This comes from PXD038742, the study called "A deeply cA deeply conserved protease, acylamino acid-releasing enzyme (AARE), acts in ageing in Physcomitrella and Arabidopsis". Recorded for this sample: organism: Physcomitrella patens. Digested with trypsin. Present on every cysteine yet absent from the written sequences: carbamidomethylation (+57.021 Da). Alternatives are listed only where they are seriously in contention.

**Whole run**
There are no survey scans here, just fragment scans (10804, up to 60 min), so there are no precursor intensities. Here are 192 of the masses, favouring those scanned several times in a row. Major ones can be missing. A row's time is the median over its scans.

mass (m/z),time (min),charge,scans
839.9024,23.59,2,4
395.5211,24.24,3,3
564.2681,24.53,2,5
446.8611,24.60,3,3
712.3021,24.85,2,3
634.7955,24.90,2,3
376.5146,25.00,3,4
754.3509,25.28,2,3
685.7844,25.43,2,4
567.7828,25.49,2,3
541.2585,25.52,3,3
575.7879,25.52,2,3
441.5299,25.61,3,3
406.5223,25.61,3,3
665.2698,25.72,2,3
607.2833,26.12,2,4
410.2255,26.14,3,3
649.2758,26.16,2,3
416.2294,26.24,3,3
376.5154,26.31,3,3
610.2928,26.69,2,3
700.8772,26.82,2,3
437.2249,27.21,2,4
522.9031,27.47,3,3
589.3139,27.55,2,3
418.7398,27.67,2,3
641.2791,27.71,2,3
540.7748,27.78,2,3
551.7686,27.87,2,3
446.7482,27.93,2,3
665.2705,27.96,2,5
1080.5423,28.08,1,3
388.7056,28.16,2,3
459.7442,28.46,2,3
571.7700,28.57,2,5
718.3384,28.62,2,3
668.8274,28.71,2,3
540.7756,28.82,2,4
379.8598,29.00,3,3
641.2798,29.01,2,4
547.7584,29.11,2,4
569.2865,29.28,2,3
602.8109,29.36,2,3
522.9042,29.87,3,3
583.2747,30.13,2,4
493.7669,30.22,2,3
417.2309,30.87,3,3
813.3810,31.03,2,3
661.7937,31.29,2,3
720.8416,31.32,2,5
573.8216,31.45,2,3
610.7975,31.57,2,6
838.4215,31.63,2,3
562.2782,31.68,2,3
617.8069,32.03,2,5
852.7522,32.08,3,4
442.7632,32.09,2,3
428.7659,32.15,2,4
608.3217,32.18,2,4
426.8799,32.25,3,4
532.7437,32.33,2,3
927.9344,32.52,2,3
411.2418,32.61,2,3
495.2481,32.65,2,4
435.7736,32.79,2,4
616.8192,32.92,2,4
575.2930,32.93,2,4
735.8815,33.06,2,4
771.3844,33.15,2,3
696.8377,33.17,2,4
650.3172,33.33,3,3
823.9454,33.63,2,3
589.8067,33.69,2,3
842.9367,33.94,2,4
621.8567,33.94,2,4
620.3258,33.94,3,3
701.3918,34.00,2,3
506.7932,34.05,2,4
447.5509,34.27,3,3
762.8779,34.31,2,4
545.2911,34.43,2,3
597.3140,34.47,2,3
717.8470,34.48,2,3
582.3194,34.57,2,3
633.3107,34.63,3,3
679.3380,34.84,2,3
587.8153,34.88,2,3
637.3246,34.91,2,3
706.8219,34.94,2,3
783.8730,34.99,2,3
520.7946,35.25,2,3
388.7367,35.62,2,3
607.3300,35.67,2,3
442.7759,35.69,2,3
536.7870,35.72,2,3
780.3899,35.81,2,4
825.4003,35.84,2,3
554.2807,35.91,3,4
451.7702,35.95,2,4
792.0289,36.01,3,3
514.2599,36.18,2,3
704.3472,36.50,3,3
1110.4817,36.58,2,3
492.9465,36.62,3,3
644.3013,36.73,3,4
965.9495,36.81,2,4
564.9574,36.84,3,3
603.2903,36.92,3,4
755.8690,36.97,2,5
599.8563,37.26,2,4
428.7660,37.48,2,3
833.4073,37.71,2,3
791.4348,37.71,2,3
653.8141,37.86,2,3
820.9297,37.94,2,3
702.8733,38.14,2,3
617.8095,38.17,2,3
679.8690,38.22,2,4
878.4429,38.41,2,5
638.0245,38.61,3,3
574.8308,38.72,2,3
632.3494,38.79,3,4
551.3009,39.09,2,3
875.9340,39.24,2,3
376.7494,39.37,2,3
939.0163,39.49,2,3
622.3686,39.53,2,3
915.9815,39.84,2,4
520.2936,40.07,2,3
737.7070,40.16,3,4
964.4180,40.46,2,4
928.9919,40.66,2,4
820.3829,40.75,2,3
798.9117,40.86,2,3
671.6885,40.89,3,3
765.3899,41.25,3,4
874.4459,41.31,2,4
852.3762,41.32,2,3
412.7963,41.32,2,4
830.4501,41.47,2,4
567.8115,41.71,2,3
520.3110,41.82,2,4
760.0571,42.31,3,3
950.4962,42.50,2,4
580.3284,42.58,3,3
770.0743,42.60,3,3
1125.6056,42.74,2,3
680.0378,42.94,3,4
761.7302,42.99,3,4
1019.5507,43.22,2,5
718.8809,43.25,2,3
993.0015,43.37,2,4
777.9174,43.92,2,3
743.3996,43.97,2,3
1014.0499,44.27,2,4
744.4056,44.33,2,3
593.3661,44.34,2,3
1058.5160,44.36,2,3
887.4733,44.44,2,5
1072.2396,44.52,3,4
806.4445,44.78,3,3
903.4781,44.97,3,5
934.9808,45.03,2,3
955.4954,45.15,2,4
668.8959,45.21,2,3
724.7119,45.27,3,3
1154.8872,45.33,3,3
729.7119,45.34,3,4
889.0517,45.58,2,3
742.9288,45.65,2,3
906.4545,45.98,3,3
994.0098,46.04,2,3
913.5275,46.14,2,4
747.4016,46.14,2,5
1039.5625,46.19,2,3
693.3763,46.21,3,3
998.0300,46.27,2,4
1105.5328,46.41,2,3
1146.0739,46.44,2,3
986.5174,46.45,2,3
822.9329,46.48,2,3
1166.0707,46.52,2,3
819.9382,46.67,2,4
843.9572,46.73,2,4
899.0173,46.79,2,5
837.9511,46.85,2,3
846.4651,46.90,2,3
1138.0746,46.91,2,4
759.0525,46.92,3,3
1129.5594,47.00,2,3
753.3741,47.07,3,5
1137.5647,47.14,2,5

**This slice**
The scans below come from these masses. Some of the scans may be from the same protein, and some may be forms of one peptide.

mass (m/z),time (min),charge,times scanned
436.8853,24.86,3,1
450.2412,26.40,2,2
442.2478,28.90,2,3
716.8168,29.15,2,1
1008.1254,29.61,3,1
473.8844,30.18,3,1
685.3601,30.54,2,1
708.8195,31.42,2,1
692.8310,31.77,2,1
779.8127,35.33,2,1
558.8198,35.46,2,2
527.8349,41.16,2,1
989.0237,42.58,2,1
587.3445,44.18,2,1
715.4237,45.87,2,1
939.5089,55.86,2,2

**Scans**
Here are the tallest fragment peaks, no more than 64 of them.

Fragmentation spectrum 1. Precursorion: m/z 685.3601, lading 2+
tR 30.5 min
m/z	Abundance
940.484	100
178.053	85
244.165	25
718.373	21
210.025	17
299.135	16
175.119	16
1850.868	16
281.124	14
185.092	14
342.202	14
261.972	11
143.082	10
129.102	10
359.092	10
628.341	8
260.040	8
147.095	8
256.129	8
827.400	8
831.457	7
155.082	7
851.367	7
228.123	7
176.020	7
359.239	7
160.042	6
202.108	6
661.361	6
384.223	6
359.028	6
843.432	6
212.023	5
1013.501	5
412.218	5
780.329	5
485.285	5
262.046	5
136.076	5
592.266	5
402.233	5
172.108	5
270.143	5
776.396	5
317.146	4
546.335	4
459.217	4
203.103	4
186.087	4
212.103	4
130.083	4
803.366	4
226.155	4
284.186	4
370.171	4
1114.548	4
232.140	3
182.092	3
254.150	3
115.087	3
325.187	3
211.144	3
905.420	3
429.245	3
Fragment assignments: 115.09 = a2; 143.08 = b2; 175.12 = y1; 212.10 = b3-18; 299.14 = b4-18; 317.15 = b4; 359.24 = y3; 370.17 = int(PSQG); 412.22 = b5-18; 628.34 = y6; 843.43 = y8; 940.48 = y9
Shortlist: {"AASSIPSQGPDIAR": "almost certain"}

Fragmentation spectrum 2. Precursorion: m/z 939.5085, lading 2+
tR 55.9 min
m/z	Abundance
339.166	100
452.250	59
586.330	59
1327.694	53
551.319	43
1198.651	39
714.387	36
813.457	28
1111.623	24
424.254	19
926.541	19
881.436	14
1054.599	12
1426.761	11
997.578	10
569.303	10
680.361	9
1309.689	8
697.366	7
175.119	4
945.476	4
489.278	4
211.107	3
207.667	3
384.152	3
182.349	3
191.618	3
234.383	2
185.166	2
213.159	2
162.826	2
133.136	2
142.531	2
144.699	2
Fragment assignments: no ion series assigned
Shortlist: unassigned

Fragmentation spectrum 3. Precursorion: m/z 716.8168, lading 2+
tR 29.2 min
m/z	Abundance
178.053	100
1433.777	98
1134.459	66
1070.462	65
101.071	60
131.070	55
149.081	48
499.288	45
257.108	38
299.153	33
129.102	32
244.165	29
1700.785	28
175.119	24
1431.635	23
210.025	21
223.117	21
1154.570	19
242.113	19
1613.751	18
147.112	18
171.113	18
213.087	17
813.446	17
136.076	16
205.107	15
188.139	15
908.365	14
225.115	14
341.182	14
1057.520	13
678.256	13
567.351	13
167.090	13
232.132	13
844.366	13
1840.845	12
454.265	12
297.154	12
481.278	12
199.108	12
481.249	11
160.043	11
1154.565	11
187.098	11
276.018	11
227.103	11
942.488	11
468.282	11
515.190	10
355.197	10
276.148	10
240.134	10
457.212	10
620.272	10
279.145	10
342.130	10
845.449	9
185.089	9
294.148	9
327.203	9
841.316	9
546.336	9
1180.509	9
Fragment assignments: 101.07 = immonium Q; 129.10 = y1-18; 136.08 = immonium Y; 147.11 = y1; 171.11 = b2; 294.15 = y2; 457.21 = y3; 620.27 = y4; 844.37 = y6-64; 908.37 = y6; 1070.46 = y8-64; 1134.46 = y8
Shortlist: {"LGQPECQYYM[+15.9949]K": "highly likely"}

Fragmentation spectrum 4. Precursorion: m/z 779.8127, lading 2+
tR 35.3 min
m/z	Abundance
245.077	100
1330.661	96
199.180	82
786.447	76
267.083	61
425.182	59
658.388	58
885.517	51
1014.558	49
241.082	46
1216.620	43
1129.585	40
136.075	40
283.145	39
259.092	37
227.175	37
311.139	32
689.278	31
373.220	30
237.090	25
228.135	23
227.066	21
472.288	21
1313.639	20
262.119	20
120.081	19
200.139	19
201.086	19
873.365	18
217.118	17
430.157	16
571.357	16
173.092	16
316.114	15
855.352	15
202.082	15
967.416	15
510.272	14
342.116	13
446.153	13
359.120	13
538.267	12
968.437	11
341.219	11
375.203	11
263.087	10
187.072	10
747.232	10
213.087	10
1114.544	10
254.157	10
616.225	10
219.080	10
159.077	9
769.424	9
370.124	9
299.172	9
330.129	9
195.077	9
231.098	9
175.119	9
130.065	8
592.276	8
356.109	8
Fragment assignments: 120.08 = immonium F; 136.08 = immonium Y; 245.08 = y2-18; 263.09 = y2; 283.15 = a2; 299.17 = int(NIA); 311.14 = b2; 330.13 = int(EAE); 359.12 = int(DNE); 375.20 = int(FNI); 425.18 = b3; 430.16 = int(ADNE); 510.27 = a4; 538.27 = b4; 592.28 = b5-17; 967.42 = b8
Shortlist: {"YFNIADNEAEEED": "more likely than not"}

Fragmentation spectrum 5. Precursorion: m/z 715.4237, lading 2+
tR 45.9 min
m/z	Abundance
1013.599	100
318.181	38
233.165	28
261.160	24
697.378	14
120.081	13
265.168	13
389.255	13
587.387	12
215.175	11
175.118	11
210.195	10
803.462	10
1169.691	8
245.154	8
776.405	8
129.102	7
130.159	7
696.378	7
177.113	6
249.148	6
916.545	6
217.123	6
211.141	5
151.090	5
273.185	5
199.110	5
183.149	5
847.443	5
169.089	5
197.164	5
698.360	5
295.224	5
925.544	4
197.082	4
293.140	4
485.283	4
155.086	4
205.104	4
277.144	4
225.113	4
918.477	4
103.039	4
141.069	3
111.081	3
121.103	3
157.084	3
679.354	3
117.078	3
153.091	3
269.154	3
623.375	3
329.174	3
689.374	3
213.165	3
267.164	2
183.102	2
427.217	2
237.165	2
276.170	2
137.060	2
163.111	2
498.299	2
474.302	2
Fragment assignments: 120.08 = immonium F; 175.12 = y1; 233.17 = a2; 261.16 = b2; 318.18 = b3; 427.22 = int(PLTD); 474.30 = y4; 498.30 = y9-18^2; 587.39 = y5; 803.46 = y7; 916.55 = y8; 1013.60 = y9; 1169.69 = y11
Shortlist: {"LFGVPLTDLVSIR": "almost certain"}

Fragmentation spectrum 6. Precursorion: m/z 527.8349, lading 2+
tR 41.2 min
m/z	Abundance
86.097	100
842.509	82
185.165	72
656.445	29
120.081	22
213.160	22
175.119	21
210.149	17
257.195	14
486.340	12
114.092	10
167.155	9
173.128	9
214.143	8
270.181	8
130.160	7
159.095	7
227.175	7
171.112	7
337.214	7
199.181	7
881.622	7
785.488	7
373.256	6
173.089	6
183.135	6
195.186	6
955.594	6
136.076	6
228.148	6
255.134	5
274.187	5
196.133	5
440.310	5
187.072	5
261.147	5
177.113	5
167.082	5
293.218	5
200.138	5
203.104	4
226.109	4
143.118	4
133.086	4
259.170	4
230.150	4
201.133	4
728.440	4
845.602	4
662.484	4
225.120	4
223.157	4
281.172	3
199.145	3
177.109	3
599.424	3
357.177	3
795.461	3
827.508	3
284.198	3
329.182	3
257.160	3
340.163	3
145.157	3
Fragment assignments: 86.10 = immonium L/I; 143.12 = int(LG-28); 171.11 = int(LG); 175.12 = y1; 185.17 = a2; 187.07 = int(GE); 199.15 = int(VV); 199.18 = int(LL-28); 213.16 = b2; 227.18 = int(LL); 257.16 = y2-17; 270.18 = b3; 274.19 = y2; 284.20 = int(GLL); 357.18 = int(LGEG); 373.26 = y3; 486.34 = y4; 599.42 = y5; 656.45 = y6; 785.49 = y7; 842.51 = y8; 955.59 = y9
Shortlist: {"VLGEGLLVVR": "almost certain"}

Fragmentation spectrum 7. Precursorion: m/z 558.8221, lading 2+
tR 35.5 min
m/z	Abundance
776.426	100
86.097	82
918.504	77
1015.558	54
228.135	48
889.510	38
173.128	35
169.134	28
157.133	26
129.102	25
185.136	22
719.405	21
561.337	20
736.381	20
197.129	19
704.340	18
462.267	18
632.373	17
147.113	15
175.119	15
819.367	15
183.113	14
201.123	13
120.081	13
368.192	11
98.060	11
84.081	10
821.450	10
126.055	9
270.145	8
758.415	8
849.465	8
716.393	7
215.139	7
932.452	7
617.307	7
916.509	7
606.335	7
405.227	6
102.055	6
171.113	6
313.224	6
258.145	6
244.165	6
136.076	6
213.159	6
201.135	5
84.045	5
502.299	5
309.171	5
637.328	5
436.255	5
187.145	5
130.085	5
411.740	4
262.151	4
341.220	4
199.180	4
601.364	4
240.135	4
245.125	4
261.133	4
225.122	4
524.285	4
Fragment assignments: 86.10 = immonium L/I; 175.12 = y1; 228.14 = b3; 240.14 = int(LGS-18); 245.13 = y2-17; 258.15 = int(LGS); 262.15 = y2; 313.22 = a4; 341.22 = b4; 436.26 = y9-18^2; 462.27 = y4; 561.34 = y5; 632.37 = y6; 719.41 = y7; 758.42 = y8-18; 776.43 = y8; 889.51 = y9
Shortlist: {"AGVLGSAVSISR": "almost certain"}
Probable second peptide in the scan: SLSIDVGAVQK/2 at m/z 558.82, with 147.11 = y1; 201.12 = b2; 502.30 = y5; 601.36 = y6; 716.39 = y7; 916.51 = y9

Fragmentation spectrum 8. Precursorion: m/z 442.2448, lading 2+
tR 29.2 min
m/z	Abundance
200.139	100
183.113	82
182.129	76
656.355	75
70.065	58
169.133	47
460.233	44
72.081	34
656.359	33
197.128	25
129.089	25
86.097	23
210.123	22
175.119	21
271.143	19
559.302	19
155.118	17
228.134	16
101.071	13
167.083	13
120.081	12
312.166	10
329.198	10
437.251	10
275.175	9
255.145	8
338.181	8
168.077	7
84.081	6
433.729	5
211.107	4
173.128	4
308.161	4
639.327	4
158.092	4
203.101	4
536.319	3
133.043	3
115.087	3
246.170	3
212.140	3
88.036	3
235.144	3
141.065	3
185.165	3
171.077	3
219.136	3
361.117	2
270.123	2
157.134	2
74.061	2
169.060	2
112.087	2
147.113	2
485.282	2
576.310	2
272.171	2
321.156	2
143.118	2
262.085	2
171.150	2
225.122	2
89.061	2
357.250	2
Fragment assignments: 70.07 = immonium P; 72.08 = immonium V; 101.07 = a1; 112.09 = immonium R-17; 158.09 = y1-17; 169.13 = int(VP-28); 175.12 = y1; 197.13 = int(VP); 200.14 = a2; 210.12 = b2-18; 211.11 = b2-17; 228.13 = b2; 255.15 = y2-17; 272.17 = y2; 308.16 = b3-17; 312.17 = y3-17; 433.73 = parent-17^2; 460.23 = y4; 559.30 = y5; 639.33 = y6-17; 656.36 = y6
Shortlist: {"QVPVMGPR": "almost certain"}

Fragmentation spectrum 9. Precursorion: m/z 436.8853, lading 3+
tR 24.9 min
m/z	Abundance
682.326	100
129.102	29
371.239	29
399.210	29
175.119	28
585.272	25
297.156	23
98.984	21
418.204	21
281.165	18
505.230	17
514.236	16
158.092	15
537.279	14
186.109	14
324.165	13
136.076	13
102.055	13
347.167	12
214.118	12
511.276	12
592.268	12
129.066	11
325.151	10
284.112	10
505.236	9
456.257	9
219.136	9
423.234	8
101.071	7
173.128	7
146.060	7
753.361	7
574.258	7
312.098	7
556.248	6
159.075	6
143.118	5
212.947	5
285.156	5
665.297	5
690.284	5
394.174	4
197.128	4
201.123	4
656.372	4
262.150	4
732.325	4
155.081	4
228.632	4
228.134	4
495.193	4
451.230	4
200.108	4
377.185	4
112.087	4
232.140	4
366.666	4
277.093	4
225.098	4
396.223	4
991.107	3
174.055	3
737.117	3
Fragment assignments: no ion series assigned
Shortlist: no reliable match
Some peaks fit a peptide that may have been co-isolated: QGGVVNAPADHSR/3 at m/z 436.55, with 175.12 = y1; 262.15 = y2; 399.21 = y3; 514.24 = y4; 585.27 = y5; 682.33 = y6; 753.36 = y7

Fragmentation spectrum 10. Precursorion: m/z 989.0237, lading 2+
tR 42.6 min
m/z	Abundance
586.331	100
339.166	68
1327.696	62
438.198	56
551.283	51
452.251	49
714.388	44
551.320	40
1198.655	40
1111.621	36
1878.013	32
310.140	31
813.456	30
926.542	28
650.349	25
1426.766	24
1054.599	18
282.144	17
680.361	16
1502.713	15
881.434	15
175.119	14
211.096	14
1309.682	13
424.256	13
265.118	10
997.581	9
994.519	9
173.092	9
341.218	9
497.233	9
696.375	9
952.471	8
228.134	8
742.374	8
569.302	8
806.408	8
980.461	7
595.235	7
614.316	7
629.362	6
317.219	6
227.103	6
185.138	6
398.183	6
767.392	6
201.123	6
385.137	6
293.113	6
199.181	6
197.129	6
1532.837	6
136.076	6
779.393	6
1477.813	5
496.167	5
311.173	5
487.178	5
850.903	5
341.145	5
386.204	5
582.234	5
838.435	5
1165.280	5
Fragment assignments: no ion series assigned
Shortlist: not identified

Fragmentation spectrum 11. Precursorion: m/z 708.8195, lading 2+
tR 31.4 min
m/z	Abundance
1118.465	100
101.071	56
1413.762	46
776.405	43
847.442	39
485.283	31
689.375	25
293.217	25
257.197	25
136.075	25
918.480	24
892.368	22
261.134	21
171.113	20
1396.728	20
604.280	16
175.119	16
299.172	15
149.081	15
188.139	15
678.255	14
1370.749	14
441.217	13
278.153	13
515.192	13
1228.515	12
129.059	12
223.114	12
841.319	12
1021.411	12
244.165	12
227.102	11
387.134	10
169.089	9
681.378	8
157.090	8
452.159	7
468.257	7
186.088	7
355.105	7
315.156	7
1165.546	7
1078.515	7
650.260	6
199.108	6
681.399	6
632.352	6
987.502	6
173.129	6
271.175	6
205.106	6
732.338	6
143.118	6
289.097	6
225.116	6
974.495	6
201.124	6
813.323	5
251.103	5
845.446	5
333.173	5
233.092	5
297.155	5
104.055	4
Against scan 3, this peptide measures about 15.99 Da lighter. The peaks in common include that scan's b2. Shifted by that mass: scan 3's y2 to 278.15, y3 to 441.22, y4 to 604.28, y6 to 892.37, y8 to 1118.47.
Fragment assignments: 101.07 = immonium Q; 136.08 = immonium Y; 143.12 = a2; 171.11 = b2; 271.18 = a3; 278.15 = y2; 299.17 = b3; 387.13 = int(PEC); 441.22 = y3; 452.16 = int(CQY); 515.19 = int(QPEC); 604.28 = y4; 678.26 = int(PECQY); 732.34 = y5; 841.32 = int(PECQYY); 892.37 = y6; 1021.41 = y7; 1118.47 = y8; 1228.52 = y9-18
Shortlist: {"LGQPECQYYMK": "almost certain"}

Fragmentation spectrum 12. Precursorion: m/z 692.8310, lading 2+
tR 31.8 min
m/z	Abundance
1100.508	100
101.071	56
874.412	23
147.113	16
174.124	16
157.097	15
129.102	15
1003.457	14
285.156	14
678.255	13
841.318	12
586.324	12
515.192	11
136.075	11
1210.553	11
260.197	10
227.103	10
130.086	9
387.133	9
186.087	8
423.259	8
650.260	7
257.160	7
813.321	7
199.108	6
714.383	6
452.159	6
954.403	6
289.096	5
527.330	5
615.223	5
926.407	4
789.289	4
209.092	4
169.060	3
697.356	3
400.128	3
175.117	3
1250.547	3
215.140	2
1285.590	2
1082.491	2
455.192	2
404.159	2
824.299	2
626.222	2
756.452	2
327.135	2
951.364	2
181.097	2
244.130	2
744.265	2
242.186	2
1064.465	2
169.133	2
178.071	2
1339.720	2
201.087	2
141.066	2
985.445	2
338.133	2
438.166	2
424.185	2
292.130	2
Fragment assignments: 101.07 = immonium Q; 129.10 = a2; 130.09 = y1-17; 136.08 = immonium Y; 147.11 = y1; 157.10 = b2; 186.09 = int(GQ); 199.11 = int(PE-28); 209.09 = int(PE-18); 227.10 = int(PE); 242.19 = y2-18; 257.16 = a3; 260.20 = y2; 285.16 = b3; 289.10 = int(CQ); 292.13 = int(QY); 327.14 = int(YY); 387.13 = int(PEC); 423.26 = y3; 452.16 = int(CQY); 455.19 = int(QYY); 515.19 = int(QPEC); 586.32 = y4; 615.22 = int(CQYY); 678.26 = int(PECQY); 697.36 = y5-17; 714.38 = y5; 841.32 = int(PECQYY); 874.41 = y6; 985.45 = y7-18; 1003.46 = y7; 1082.49 = y8-18; 1100.51 = y8; 1210.55 = y9-18; 1285.59 = y10
Shortlist: {"VGQPECQYYLK": "almost certain"}

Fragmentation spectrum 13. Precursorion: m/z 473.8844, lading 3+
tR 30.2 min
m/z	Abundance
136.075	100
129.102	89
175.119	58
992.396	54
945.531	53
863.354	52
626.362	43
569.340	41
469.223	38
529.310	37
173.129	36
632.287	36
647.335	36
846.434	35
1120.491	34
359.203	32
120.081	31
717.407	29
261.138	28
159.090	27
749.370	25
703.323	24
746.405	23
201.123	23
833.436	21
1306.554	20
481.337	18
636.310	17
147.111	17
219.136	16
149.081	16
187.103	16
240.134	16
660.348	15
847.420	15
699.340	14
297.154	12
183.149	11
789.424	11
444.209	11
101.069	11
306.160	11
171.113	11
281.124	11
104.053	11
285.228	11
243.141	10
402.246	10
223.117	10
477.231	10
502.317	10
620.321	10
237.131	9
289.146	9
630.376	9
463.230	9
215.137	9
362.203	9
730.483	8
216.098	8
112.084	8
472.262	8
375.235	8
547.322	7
Fragment assignments: 104.05 = immonium M; 136.08 = immonium Y; 171.11 = b2; 175.12 = y1; 306.16 = y2; 444.21 = int(GEKE); 469.22 = y3; 632.29 = y4; 703.32 = y5; 863.35 = y6; 992.40 = y7; 1120.49 = y8; 1306.55 = y10
Shortlist: {"LGEKECAYYMR": "almost certain"}
Probable second peptide in the scan: LSVGIDSQK/2 at m/z 473.76, with 147.11 = y1; 201.12 = b2; 362.20 = y3; 477.23 = y4; 647.34 = y6; 746.41 = y7; 833.44 = y8

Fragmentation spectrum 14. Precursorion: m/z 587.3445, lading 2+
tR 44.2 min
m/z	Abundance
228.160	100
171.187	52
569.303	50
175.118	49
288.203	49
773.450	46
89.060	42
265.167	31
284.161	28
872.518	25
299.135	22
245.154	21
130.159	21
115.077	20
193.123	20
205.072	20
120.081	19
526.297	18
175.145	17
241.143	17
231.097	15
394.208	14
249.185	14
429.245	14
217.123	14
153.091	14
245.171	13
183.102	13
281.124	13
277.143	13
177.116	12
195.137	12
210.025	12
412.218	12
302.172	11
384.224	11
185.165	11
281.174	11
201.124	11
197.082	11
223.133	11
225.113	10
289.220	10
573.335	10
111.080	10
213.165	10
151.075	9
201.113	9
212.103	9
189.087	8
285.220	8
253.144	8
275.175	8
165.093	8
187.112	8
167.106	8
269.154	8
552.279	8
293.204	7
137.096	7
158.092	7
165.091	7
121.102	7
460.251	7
Fragment assignments: 158.09 = y1-17; 175.12 = y1; 189.09 = b2; 284.16 = b3-18; 288.20 = y2; 302.17 = b3; 460.25 = y4; 573.34 = y5; 773.45 = y7; 872.52 = y8
Shortlist: {"TSLVSILGDIR": "almost certain"}

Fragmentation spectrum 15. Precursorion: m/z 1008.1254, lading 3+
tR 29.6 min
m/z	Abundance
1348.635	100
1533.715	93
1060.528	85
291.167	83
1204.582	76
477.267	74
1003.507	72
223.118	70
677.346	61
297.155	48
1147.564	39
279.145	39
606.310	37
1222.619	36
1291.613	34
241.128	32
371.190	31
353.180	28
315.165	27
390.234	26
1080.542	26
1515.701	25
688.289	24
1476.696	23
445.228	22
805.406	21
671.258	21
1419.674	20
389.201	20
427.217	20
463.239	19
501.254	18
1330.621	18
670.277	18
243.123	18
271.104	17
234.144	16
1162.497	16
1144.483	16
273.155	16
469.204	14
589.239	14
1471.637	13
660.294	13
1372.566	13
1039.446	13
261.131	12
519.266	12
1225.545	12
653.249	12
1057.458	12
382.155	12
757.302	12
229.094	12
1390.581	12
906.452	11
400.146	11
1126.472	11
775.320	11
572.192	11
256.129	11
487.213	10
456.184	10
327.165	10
Fragment assignments: 229.09 = int(NGG); 234.14 = y2; 256.13 = int(GPT); 271.10 = b3-18; 273.16 = y3-18; 291.17 = y3; 327.17 = int(PTQ); 390.23 = y4; 400.15 = b4-18; 477.27 = y5; 572.19 = b7-17; 606.31 = y6; 660.29 = a8; 670.28 = b8-18; 671.26 = b8-17; 677.35 = y7; 688.29 = b8; 775.32 = b9; 805.41 = y8; 906.45 = y9; 1003.51 = y10; 1060.53 = y11; 1144.48 = b14-18; 1147.56 = y12; 1162.50 = b14; 1204.58 = y13; 1291.61 = y14; 1330.62 = y15-18; 1348.64 = y15; 1372.57 = b17-18; 1390.58 = b17; 1419.67 = y16; 1471.64 = b18-18; 1476.70 = y17; 1515.70 = y18-18; 1533.72 = y18
Shortlist: {"SNSEGGGVSSGSGVNGGVGGAGSGSGPTQAESVGKS": "almost certain"}

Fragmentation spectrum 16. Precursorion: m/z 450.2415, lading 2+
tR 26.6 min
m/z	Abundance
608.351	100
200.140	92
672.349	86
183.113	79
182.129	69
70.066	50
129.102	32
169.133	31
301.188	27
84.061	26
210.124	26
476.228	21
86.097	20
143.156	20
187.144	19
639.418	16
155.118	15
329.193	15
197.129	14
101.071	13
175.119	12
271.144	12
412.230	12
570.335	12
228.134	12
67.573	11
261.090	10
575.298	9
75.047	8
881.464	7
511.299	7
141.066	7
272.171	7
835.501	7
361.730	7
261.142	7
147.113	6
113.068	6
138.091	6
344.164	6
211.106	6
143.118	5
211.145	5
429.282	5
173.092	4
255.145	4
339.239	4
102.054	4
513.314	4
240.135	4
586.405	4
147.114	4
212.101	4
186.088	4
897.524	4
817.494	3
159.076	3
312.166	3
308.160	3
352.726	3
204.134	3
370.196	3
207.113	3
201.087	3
Relative to scan 8, this peptide measures about 15.99 Da heavier. The peaks in common include scan 8's b2, y1 and y2. Shifted by that mass: that scan's y4 to 476.23, y5 to 575.30, y6 to 672.35.
Fragment assignments: 70.07 = immonium P; 101.07 = a1; 175.12 = y1; 200.14 = a2; 210.12 = b2-18; 211.11 = b2-17; 228.13 = b2; 255.15 = y2-17; 272.17 = y2; 308.16 = b3-17; 312.17 = y3-17; 329.19 = y3; 344.16 = int(PVM[+15.9949]); 412.23 = y4-64; 476.23 = y4; 511.30 = y5-64; 575.30 = y5; 608.35 = y6-64; 672.35 = y6
Shortlist: {"QVPVM[+15.9949]GPR": "almost certain"}

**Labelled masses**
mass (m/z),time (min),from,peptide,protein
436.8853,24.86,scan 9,unassigned,-
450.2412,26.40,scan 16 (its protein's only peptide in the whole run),QVPVM[+15.9949]GPR,Uncharacterized protein (A9SL09) (rests on one peptide)
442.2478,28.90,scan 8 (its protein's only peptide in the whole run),QVPVMGPR,Uncharacterized protein (A9SL09) (rests on one peptide)
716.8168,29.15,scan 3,LGQPECQYYM[+15.9949]K,C3H1-type domain-containing protein (A0A2K1ICT4)
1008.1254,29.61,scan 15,SNSEGGGVSSGSGVNGGVGGAGSGSGPTQAESVGKS,C3H1-type domain-containing protein (A0A2K1ICT4)
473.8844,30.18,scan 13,LGEKECAYYMR,C3H1-type domain-containing protein (A0A2K1ICT4)
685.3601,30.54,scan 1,AASSIPSQGPDIAR,Protein kinase domain-containing protein (A0A7I4BU04)
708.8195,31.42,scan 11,LGQPECQYYMK,C3H1-type domain-containing protein (A0A2K1ICT4)
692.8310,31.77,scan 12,VGQPECQYYLK,C3H1-type domain-containing protein (A0A2K1ICT4)
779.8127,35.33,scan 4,YFNIADNEAEEED (uncertain),-
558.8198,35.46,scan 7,AGVLGSAVSISR,Large ribosomal subunit protein eL22 (A0A2K1L3C7)
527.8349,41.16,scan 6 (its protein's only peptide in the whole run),VLGEGLLVVR,Peptidyl-prolyl cis-trans isomerase (A9THM2) (rests on one peptide)
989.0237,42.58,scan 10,unassigned,-
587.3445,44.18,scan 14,TSLVSILGDIR,Protein kinase domain-containing protein (A0A7I4BU04)
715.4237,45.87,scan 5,LFGVPLTDLVSIR,Protein kinase domain-containing protein (A0A7I4BU04)
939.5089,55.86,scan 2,unassigned,-

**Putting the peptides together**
- Scans 1, 5 and 14: 3 peptides of Protein kinase domain-containing protein (LOC112286179, A0A7I4BU04, Physcomitrium patens). These scans cover residues 104-117, 319-329 and 381-393 of its 602 residues.
- Scans 3, 11, 12, 13 and 15: 4 peptides of C3H1-type domain-containing protein (PHYPA_030565, A0A2K1ICT4, Physcomitrium patens). These scans cover residues 37-47, 83-93, 240-250 and 376-411 of its 411 residues.